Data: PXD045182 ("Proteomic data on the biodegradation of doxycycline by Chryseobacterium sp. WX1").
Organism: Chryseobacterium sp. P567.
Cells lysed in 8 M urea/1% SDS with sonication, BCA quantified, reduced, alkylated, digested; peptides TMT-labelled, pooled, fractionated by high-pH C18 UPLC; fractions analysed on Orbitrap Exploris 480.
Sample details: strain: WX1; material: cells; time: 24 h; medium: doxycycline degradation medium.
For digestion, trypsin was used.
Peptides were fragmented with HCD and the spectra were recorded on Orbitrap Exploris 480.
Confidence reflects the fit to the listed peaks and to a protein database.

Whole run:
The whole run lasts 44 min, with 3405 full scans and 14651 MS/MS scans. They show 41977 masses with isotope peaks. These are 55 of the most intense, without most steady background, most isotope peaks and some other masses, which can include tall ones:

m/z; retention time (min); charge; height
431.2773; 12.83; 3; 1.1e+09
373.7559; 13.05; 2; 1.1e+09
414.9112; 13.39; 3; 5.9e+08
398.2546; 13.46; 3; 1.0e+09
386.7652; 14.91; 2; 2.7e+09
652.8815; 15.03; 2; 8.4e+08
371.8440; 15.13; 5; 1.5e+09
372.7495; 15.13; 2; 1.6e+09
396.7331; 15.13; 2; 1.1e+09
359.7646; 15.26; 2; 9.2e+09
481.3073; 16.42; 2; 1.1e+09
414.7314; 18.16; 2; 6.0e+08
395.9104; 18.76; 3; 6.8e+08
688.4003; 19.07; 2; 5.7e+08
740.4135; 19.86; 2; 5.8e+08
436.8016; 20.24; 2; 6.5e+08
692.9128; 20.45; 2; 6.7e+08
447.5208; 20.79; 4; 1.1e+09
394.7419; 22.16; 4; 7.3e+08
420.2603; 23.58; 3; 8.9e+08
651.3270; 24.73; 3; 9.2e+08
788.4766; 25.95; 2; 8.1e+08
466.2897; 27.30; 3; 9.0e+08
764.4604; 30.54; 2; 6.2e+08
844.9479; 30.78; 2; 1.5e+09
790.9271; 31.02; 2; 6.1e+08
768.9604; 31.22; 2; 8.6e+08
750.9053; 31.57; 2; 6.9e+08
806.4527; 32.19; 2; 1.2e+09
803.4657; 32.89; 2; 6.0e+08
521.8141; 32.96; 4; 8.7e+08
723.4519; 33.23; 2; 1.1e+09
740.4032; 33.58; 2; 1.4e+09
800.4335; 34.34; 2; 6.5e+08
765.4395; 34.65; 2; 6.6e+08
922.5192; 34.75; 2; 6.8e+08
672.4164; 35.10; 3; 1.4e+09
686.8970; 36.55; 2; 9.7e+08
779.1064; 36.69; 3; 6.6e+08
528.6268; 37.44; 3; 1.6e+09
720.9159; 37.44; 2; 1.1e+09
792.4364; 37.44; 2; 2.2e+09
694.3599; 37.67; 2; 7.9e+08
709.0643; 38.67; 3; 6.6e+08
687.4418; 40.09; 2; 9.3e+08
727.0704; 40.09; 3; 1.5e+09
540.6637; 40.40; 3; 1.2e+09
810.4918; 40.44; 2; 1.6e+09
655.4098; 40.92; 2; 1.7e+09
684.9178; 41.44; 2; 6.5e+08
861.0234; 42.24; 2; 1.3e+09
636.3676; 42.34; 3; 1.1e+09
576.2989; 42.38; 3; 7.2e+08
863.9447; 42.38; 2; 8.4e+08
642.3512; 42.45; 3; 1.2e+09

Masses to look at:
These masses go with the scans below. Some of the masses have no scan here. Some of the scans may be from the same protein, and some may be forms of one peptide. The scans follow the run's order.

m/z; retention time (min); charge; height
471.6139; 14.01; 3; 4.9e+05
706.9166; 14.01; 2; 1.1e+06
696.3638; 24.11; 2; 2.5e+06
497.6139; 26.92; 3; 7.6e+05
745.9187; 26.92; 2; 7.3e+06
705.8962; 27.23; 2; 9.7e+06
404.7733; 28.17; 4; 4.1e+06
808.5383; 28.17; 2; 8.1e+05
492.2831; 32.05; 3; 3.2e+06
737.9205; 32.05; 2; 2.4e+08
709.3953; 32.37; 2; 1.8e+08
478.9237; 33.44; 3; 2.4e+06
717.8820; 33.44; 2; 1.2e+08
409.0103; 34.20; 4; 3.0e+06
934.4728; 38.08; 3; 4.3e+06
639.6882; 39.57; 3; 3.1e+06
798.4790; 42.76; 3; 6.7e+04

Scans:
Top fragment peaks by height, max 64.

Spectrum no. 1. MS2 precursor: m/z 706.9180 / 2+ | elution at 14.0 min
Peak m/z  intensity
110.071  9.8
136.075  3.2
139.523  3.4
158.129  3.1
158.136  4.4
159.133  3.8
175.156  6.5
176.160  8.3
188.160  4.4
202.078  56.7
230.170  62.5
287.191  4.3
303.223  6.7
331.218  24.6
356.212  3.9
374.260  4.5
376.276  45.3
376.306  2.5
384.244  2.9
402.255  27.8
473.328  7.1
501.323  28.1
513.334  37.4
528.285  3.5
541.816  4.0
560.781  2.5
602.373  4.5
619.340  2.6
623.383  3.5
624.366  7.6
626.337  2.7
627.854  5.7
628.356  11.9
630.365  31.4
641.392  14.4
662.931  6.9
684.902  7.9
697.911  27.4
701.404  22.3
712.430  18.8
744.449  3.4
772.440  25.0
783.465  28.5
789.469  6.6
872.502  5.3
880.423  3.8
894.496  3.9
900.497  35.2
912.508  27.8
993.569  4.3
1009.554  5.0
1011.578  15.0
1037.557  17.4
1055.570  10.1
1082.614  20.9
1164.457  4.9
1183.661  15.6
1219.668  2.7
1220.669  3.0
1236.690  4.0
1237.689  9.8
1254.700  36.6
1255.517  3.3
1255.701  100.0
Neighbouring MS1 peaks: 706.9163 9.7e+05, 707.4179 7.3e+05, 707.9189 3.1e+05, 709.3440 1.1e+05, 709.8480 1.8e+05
Top candidate: (+229.16)-TAVEAAQHK(+229.16) [almost certain]
Protein: Histidine kinase (EG352_15430, A0AAD0YY43, Chryseobacterium indologenes)
Labelled peaks:
- 110.071: imm(H)
- 230.170: tag ion
- 303.223: a1
- 331.218: b1
- 374.260: a2
- 376.276: y1
- 384.244: b2-H2O
- 402.255: b2
- 473.328: a3
- 501.323: b3
- 513.334: y2
- 541.816: y8++
- 602.373: a4
- 623.383: y3-H2O
- 624.366: y3-NH3
- 630.365: b4
- 641.392: y3
- 697.911: parent-H2O++
- 701.404: b5
- 712.430: y4
- 744.449: a6
- 772.440: b6
- 783.465: y5
- 872.502: a7
- 894.496: y6-H2O
- 900.497: b7
- 912.508: y6
- 993.569: y7-H2O
- 1011.578: y7
- 1037.557: b8
- 1082.614: y8

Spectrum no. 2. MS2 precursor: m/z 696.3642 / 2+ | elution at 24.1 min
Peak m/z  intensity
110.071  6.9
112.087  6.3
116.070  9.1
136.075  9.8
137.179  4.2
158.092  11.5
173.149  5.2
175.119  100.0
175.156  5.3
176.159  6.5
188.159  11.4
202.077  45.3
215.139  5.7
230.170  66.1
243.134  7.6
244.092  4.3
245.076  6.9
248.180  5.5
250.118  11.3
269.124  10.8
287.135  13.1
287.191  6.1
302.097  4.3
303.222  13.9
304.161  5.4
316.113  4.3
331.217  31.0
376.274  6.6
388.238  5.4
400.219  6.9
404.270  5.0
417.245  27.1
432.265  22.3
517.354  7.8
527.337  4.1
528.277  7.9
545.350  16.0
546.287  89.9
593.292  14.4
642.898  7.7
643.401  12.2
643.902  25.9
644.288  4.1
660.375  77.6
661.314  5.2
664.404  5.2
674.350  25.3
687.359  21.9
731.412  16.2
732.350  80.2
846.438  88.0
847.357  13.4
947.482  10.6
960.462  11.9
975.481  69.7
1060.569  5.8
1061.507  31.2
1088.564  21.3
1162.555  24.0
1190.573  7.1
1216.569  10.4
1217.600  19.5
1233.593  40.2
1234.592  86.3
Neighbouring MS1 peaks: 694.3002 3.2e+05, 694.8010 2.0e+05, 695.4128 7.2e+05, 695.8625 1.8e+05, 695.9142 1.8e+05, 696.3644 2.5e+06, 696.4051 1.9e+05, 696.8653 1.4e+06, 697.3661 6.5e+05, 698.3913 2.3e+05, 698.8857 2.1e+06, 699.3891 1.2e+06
Top candidate: (+229.16)-TTIDADELER [almost certain]
Protein: DNA mismatch repair protein MutS (EU348_03770, A0A411DIY9, Chryseobacterium indologenes)
Labelled peaks:
- 112.087: imm(R-NH3)
- 158.092: y1-NH3
- 175.119: y1
- 215.139: int(TI)
- 230.170: tag ion
- 243.134: int(EL)
- 245.076: int(DE)
- 287.135: y2-NH3
- 302.097: int(DAD)
- 303.222: a1
- 304.161: y2
- 316.113: int(ADE)
- 331.217: b1
- 400.219: y3-NH3
- 404.270: a2
- 417.245: y3
- 432.265: b2
- 517.354: a3
- 527.337: b3-H2O
- 528.277: y4-H2O
- 545.350: b3
- 546.287: y4
- 644.288: y5-NH3
- 660.375: b4
- 661.314: y5
- 687.359: parent-H2O++
- 731.412: b5
- 732.350: y6
- 846.438: b6
- 947.482: a7
- 960.462: y8
- 975.481: b7
- 1060.569: a8
- 1061.507: y9
- 1088.564: b8
- 1217.600: b9

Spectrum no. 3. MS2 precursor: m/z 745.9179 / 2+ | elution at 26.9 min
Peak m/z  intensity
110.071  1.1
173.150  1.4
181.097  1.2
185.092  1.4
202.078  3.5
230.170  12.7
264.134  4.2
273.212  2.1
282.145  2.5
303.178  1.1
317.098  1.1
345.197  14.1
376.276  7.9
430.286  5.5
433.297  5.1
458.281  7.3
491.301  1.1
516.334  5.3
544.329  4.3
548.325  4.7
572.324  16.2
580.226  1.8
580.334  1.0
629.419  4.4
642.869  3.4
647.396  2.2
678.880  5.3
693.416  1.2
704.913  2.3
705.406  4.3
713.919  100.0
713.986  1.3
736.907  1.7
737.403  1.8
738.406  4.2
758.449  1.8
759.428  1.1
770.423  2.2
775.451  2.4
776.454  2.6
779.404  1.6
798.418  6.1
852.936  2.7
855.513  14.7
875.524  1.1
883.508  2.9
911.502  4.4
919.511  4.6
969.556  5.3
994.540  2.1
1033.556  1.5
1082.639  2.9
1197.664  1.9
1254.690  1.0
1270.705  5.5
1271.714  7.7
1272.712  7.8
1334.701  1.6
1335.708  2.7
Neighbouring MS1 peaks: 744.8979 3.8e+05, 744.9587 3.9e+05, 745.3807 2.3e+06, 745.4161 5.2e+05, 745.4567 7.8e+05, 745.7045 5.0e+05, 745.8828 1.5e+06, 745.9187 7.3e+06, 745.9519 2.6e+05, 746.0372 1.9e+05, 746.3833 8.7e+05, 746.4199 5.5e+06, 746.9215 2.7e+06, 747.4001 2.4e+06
Top candidate: (+229.16)-DINPELM(+15.99)GK(+229.16) [almost certain]
Protein: Hemin ABC transporter substrate-binding protein (EU348_08890, A0A411DLP3, Chryseobacterium indologenes)
Labelled peaks:
- 230.170: tag ion
- 345.197: b1
- 376.276: y1
- 430.286: a2
- 433.297: y2
- 458.281: b2
- 516.334: y3-CH4SO
- 544.329: a3
- 572.324: b3
- 580.334: y3
- 629.419: y4-CH4SO
- 693.416: y4
- 713.919: parent-CH4SO++
- 736.907: parent-H2O++
- 737.403: parent-NH3++
- 770.423: a5
- 798.418: b5
- 855.513: y6-CH4SO
- 883.508: a6
- 911.502: b6
- 919.511: y6
- 969.556: y7-CH4SO
- 994.540: b7-CH4SO
- 1033.556: y7
- 1082.639: y8-CH4SO

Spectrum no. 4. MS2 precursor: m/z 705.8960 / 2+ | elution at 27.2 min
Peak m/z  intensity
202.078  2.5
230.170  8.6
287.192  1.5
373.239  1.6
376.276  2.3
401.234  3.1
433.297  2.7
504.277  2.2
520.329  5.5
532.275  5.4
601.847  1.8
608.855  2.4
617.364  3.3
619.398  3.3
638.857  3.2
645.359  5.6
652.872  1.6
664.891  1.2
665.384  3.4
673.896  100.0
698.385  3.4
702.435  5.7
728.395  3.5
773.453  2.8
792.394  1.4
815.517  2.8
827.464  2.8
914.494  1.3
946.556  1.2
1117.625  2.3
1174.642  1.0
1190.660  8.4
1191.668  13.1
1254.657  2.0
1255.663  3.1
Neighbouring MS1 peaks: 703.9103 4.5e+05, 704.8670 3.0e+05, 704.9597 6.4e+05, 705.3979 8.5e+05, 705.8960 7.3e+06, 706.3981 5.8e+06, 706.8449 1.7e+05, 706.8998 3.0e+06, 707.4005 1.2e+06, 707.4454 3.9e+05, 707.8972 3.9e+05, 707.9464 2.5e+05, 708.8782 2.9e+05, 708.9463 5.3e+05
Top candidate: (+229.16)-GNMLM(+15.99)VSGK(+229.16) [almost certain]
Protein: Hemin ABC transporter substrate-binding protein (EU348_08890, A0A411DLP3, Chryseobacterium indologenes)
Labelled peaks:
- 230.170: tag ion
- 287.192: b1
- 373.239: a2
- 376.276: y1
- 401.234: b2
- 433.297: y2
- 504.277: a3
- 520.329: y3
- 532.275: b3
- 617.364: a4
- 619.398: y4
- 645.359: b4
- 673.896: parent-CH4SO++
- 702.435: y5-CH4SO
- 728.395: b5-CH4SO
- 792.394: b5
- 815.517: y6-CH4SO
- 827.464: b6-CH4SO
- 914.494: b7-CH4SO
- 946.556: y7-CH4SO

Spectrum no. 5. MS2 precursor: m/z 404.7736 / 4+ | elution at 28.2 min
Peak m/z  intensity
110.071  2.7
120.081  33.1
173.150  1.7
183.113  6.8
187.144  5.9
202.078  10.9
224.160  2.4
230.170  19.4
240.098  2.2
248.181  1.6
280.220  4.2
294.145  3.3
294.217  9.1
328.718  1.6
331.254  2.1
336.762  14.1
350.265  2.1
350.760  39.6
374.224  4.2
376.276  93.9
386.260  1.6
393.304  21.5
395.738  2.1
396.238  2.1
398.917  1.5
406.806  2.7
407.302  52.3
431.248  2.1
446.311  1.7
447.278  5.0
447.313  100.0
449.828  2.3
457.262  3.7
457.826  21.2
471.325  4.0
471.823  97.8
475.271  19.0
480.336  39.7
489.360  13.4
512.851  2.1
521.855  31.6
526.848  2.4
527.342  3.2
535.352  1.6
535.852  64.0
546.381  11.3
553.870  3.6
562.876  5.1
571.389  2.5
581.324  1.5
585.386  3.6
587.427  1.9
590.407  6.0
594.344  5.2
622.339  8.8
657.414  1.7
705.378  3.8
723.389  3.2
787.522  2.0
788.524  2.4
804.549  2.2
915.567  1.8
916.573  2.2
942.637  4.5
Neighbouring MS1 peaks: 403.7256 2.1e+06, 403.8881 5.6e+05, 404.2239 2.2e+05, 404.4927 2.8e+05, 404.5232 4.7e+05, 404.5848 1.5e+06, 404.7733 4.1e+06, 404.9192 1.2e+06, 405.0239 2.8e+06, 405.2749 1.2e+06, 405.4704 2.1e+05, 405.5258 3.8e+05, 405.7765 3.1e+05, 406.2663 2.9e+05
Top candidate: (+229.16)-K(+229.16)LIEQVAK(+229.16) [almost certain]
Protein: Hemin ABC transporter substrate-binding protein (EU348_08890, A0A411DLP3, Chryseobacterium indologenes)
Labelled peaks:
- 224.160: y2++
- 230.170: tag ion
- 294.217: b1++
- 350.760: b2++
- 376.276: y1
- 407.302: b3++
- 447.313: y2
- 471.823: b4++
- 526.848: b5-H2O++
- 527.342: b5-NH3++
- 535.852: b5++
- 546.381: y3
- 585.386: b6++
- 587.427: b1
- 657.414: y4-NH3
- 916.573: y6
- 942.637: b4

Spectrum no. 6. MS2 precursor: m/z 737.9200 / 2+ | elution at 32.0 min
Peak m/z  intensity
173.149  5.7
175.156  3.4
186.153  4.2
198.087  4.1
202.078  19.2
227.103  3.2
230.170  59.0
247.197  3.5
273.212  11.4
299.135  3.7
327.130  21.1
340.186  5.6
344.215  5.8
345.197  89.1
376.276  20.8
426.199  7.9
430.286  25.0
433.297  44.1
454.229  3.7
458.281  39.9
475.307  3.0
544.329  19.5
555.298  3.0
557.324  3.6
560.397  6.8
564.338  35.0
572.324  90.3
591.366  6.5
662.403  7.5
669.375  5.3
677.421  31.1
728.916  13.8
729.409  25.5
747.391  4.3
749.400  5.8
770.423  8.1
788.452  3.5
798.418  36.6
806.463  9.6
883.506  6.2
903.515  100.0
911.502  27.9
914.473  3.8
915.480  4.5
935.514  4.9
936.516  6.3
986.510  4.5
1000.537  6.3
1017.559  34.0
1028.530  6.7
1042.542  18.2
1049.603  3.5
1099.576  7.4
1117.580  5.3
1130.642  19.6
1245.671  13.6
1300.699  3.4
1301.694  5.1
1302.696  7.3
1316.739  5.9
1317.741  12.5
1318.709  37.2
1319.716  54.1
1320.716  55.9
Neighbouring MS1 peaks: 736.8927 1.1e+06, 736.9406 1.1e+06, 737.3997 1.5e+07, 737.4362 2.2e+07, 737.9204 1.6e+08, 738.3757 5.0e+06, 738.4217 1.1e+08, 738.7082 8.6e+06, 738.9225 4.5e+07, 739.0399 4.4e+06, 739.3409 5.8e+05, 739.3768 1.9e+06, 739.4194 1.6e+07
Against scan 3, this peptide measures about 16.00 Da lighter. Recurring here: scan 3's b1, b2, b3, b5, b6, y1 and y2. Shifted by that mass: that scan's y3 to 564.338, y4 to 677.421, y6 to 903.515, y7 to 1017.559.
Top candidate: (+229.16)-DINPELMGK(+229.16) [almost certain]
Protein: Hemin ABC transporter substrate-binding protein (EU348_08890, A0A411DLP3, Chryseobacterium indologenes)
Labelled peaks:
- 227.103: int(PE)
- 230.170: tag ion
- 340.186: int(PEL)
- 345.197: b1
- 376.276: y1
- 430.286: a2
- 433.297: y2
- 454.229: int(INPE)
- 458.281: b2
- 544.329: a3
- 555.298: b3-NH3
- 564.338: y3
- 572.324: b3
- 669.375: b4
- 677.421: y4
- 728.916: parent-H2O++
- 729.409: parent-NH3++
- 770.423: a5
- 788.452: y5-H2O
- 798.418: b5
- 806.463: y5
- 883.506: a6
- 903.515: y6
- 911.502: b6
- 1000.537: y7-NH3
- 1017.559: y7
- 1042.542: b7
- 1130.642: y8

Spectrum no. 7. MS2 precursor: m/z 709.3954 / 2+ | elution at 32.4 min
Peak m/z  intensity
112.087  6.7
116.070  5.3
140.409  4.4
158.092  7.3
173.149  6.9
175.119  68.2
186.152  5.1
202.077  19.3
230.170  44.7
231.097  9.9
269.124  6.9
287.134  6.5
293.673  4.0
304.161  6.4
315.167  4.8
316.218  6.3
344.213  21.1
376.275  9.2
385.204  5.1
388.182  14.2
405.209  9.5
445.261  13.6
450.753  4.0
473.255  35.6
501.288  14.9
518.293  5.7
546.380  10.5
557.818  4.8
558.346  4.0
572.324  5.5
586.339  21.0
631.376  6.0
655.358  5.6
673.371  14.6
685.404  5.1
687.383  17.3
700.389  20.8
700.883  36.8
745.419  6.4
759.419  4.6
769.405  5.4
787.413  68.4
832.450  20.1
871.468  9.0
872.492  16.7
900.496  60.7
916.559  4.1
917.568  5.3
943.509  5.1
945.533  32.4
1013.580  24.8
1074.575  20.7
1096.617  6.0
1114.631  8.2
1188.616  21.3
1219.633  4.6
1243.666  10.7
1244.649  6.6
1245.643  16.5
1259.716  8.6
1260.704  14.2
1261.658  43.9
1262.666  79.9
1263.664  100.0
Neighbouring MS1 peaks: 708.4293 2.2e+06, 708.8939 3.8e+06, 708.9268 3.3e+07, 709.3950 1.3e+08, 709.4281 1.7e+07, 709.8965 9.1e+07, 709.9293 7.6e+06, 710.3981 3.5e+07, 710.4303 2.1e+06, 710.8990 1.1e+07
Top candidate: (+229.16)-NELSNLITER [almost certain]
Protein: PA2169 family four-helix-bundle protein (EU348_09860, A0A411DMF9, Chryseobacterium indologenes)
Labelled peaks:
- 112.087: imm(R-NH3)
- 158.092: y1-NH3
- 175.119: y1
- 230.170: tag ion
- 231.097: int(TE)
- 287.134: y2-NH3
- 304.161: y2
- 315.167: int(LSN)
- 316.218: a1
- 344.213: b1
- 388.182: y3-NH3
- 405.209: y3
- 445.261: a2
- 473.255: b2
- 518.293: y4
- 558.346: a3
- 586.339: b3
- 631.376: y5
- 655.358: b4-H2O
- 673.371: b4
- 700.389: parent-H2O++
- 700.883: parent-NH3++
- 745.419: y6
- 759.419: a5
- 769.405: b5-H2O
- 787.413: b5
- 832.450: y7
- 900.496: b6
- 945.533: y8
- 1013.580: b7
- 1074.575: y9
- 1096.617: b8-H2O
- 1114.631: b8
- 1243.666: b9

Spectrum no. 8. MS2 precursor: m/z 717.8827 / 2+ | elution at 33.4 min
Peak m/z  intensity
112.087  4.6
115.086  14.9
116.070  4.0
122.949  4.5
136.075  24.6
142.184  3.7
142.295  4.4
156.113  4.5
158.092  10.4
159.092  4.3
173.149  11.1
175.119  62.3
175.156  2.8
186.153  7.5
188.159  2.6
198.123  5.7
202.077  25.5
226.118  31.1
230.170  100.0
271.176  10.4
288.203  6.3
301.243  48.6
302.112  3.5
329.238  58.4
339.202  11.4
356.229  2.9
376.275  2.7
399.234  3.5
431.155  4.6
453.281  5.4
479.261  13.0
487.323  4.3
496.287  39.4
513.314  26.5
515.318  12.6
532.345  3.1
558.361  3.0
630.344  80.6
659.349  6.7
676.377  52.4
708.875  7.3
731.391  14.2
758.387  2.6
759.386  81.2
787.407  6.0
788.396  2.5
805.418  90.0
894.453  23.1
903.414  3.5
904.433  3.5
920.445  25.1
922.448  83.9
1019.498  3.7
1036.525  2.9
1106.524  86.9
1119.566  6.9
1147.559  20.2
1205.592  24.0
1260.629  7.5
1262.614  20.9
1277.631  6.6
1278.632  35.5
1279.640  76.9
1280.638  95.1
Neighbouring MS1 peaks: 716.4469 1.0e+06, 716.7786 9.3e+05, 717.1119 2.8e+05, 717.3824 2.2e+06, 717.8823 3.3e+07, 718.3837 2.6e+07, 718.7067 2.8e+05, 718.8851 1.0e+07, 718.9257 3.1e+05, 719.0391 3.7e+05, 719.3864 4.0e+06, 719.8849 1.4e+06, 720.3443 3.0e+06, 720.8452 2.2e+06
Top candidate: (+229.16)-VWDEYPQLR [almost certain]
Protein: PA2169 family four-helix-bundle protein (EU348_09860, A0A411DMF9, Chryseobacterium indologenes)
Labelled peaks:
- 112.087: imm(R-NH3)
- 136.075: imm(Y)
- 158.092: y1-NH3
- 159.092: imm(W)
- 175.119: y1
- 198.123: int(PQ-CO)
- 226.118: int(PQ)
- 230.170: tag ion
- 271.176: y2-NH3
- 288.203: y2
- 301.243: a1
- 302.112: int(WD)
- 329.238: b1
- 339.202: int(PQL)
- 399.234: y3-NH3
- 431.155: int(WDE)
- 487.323: a2
- 496.287: y4-NH3
- 513.314: y4
- 515.318: b2
- 630.344: b3
- 659.349: y5-NH3
- 676.377: y5
- 708.875: parent-H2O++
- 731.391: a4
- 759.386: b4
- 787.407: y6-H2O
- 788.396: y6-NH3
- 805.418: y6
- 894.453: a5
- 903.414: y7-NH3
- 904.433: b5-H2O
- 920.445: y7
- 922.448: b5
- 1019.498: b6
- 1106.524: y8
- 1119.566: a7
- 1147.559: b7

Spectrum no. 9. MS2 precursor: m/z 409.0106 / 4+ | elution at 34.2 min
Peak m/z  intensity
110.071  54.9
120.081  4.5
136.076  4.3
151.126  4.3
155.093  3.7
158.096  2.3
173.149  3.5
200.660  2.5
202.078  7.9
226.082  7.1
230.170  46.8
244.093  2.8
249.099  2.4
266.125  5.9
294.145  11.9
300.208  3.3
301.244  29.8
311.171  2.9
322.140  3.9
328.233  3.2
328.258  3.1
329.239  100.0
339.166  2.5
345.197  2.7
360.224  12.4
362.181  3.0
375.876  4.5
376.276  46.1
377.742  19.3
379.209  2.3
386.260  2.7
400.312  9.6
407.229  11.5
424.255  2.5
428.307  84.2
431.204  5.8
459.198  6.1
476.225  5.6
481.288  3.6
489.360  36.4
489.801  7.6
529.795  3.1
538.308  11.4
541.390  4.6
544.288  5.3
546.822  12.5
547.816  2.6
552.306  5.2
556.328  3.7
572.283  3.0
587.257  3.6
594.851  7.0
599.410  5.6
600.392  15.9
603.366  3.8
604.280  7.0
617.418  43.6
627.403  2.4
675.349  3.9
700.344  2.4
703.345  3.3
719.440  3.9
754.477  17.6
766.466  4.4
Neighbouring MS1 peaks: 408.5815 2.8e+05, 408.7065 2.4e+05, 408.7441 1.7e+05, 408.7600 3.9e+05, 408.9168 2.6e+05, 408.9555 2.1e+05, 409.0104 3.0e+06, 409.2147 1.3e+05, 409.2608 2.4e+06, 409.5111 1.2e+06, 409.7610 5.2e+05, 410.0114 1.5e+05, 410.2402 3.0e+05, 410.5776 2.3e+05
Top candidate: (+229.16)-VVLD(-18.01)QLHQLK(+229.16) [highly likely]
Protein: PA2169 family four-helix-bundle protein (EU348_09860, A0A411DMF9, Chryseobacterium indologenes)
Labelled peaks:
- 110.071: imm(H)
- 226.082: int(D(-18.01)Q)
- 230.170: tag ion
- 266.125: int(HQ)
- 301.244: a1
- 329.239: b1
- 339.166: int(LD(-18.01)Q)
- 376.276: y1
- 377.742: y4++
- 379.209: int(QLH)
- 400.312: a2
- 428.307: b2
- 476.225: int(D(-18.01)QLH)
- 489.360: y2
- 489.801: y6-NH3++
- 538.308: y7-NH3++
- 541.390: b3
- 546.822: y7++
- 594.851: y8-NH3++
- 599.410: y3-H2O
- 600.392: y3-NH3
- 603.366: y8++
- 617.418: y3
- 754.477: y4
- 766.466: b5

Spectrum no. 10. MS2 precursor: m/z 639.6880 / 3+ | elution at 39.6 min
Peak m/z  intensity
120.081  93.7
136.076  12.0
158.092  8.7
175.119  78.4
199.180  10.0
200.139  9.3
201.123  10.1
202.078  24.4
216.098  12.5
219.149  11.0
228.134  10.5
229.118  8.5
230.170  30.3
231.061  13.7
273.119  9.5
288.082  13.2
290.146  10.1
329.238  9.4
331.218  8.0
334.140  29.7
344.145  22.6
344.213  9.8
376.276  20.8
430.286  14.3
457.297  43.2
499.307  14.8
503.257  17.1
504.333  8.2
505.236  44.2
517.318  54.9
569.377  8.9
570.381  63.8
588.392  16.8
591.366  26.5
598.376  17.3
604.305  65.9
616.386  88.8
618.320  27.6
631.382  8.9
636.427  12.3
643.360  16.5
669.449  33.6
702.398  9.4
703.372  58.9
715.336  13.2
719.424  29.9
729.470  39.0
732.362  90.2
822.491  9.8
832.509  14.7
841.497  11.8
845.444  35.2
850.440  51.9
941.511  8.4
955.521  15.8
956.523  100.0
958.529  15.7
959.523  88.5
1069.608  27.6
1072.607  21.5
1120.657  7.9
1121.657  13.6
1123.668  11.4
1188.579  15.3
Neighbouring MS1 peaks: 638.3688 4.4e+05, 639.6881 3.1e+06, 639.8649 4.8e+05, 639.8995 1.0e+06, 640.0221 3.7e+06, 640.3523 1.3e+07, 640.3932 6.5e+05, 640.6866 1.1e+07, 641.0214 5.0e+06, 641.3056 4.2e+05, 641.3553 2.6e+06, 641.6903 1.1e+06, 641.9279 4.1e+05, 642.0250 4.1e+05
Top candidate: (+229.16)-TVSVLN(+0.98)DLLNITNDR [highly likely]
Protein: PA2169 family four-helix-bundle protein (EU348_09860, A0A411DMF9, Chryseobacterium indologenes)
Labelled peaks:
- 158.092: y1-NH3
- 175.119: y1
- 200.139: int(LN-CO)
- 201.123: int(LN(+0.98)-CO)
- 216.098: int(TN)
- 228.134: int(LN)
- 229.118: int(LN(+0.98))
- 230.170: tag ion
- 231.061: int(N(+0.98)D)
- 273.119: y2-NH3
- 290.146: y2
- 331.218: b1
- 344.145: int(LN(+0.98)D)
- 430.286: b2
- 499.307: b3-H2O
- 505.236: y4
- 517.318: b3
- 588.392: a4
- 598.376: b4-H2O
- 616.386: b4
- 618.320: y5
- 715.336: y6-NH3
- 729.470: b5
- 732.362: y6
- 845.444: y7
- 941.511: b7-H2O
- 958.529: y8
- 959.523: b7
- 1072.607: b8
- 1188.579: y10

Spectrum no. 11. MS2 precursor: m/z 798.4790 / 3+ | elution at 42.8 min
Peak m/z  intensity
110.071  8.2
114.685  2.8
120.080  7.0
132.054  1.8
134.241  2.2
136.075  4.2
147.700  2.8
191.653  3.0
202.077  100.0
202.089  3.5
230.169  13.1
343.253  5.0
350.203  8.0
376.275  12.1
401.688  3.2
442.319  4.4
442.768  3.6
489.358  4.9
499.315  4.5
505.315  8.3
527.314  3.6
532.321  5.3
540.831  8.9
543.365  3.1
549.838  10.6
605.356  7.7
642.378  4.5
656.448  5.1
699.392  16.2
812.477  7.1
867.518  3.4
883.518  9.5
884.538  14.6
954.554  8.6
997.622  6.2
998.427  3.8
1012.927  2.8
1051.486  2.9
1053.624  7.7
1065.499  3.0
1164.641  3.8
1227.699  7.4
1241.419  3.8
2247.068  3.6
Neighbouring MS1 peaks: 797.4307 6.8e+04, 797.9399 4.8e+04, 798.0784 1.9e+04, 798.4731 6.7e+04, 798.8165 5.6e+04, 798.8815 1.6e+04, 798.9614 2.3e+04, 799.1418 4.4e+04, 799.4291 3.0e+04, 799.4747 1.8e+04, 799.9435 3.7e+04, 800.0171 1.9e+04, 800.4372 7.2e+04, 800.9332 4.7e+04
Top candidate: (+229.16)-IVTLNGGITEIVAALGHEK(+229.16) [almost certain]
Protein: Hemin ABC transporter substrate-binding protein (EU348_08890, A0A411DLP3, Chryseobacterium indologenes)
Labelled peaks:
- 110.071: imm(H)
- 230.169: tag ion
- 343.253: b1
- 350.203: y4++
- 376.275: y1
- 442.319: b2
- 505.315: y2
- 527.314: y8++
- 543.365: b3
- 642.378: y3
- 656.448: b4
- 699.392: y4
- 812.477: y5
- 867.518: b7-NH3
- 883.518: y6
- 884.538: b7
- 954.554: y7
- 997.622: b8
- 1053.624: y8
- 1227.699: b10

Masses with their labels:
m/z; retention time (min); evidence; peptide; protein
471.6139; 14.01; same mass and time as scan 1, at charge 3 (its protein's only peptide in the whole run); (+229.16)-TAVEAAQHK(+229.16); Histidine kinase (A0AAD0YY43) (rests on one peptide)
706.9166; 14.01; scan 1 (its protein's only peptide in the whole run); (+229.16)-TAVEAAQHK(+229.16); Histidine kinase (A0AAD0YY43) (rests on one peptide)
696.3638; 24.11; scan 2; (+229.16)-TTIDADELER; DNA mismatch repair protein MutS (A0A411DIY9)
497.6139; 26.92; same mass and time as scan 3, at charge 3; (+229.16)-DINPELM(+15.99)GK(+229.16); Hemin ABC transporter substrate-binding protein (A0A411DLP3)
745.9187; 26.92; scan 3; (+229.16)-DINPELM(+15.99)GK(+229.16); Hemin ABC transporter substrate-binding protein (A0A411DLP3)
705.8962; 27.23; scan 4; (+229.16)-GNMLM(+15.99)VSGK(+229.16); Hemin ABC transporter substrate-binding protein (A0A411DLP3)
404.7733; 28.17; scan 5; (+229.16)-K(+229.16)LIEQVAK(+229.16); Hemin ABC transporter substrate-binding protein (A0A411DLP3)
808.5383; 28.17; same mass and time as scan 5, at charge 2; (+229.16)-K(+229.16)LIEQVAK(+229.16); Hemin ABC transporter substrate-binding protein (A0A411DLP3)
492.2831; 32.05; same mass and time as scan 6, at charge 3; (+229.16)-DINPELMGK(+229.16); Hemin ABC transporter substrate-binding protein (A0A411DLP3)
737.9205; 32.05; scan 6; (+229.16)-DINPELMGK(+229.16); Hemin ABC transporter substrate-binding protein (A0A411DLP3)
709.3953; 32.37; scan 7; (+229.16)-NELSNLITER; PA2169 family four-helix-bundle protein (A0A411DMF9)
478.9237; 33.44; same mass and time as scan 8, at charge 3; (+229.16)-VWDEYPQLR; PA2169 family four-helix-bundle protein (A0A411DMF9)
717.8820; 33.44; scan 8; (+229.16)-VWDEYPQLR; PA2169 family four-helix-bundle protein (A0A411DMF9)
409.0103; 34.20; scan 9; (+229.16)-VVLD(-18.01)QLHQLK(+229.16); PA2169 family four-helix-bundle protein (A0A411DMF9)
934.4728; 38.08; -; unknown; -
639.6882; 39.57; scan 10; (+229.16)-TVSVLN(+0.98)DLLNITNDR; PA2169 family four-helix-bundle protein (A0A411DMF9)
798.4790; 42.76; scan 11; (+229.16)-IVTLNGGITEIVAALGHEK(+229.16); Hemin ABC transporter substrate-binding protein (A0A411DLP3)

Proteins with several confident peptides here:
- Scans 3, 4, 5, 6 and 11: 4 peptides of Hemin ABC transporter substrate-binding protein (EU348_08890, A0A411DLP3, Chryseobacterium indologenes). These scans cover residues 42-60, 107-115, 137-144 and 181-189 of its 292 residues.
- Scans 7, 8, 9 and 10: 4 peptides of PA2169 family four-helix-bundle protein (EU348_09860, A0A411DMF9, Chryseobacterium indologenes). These scans cover residues 6-20, 31-39, 54-63 and 127-136 of its 150 residues.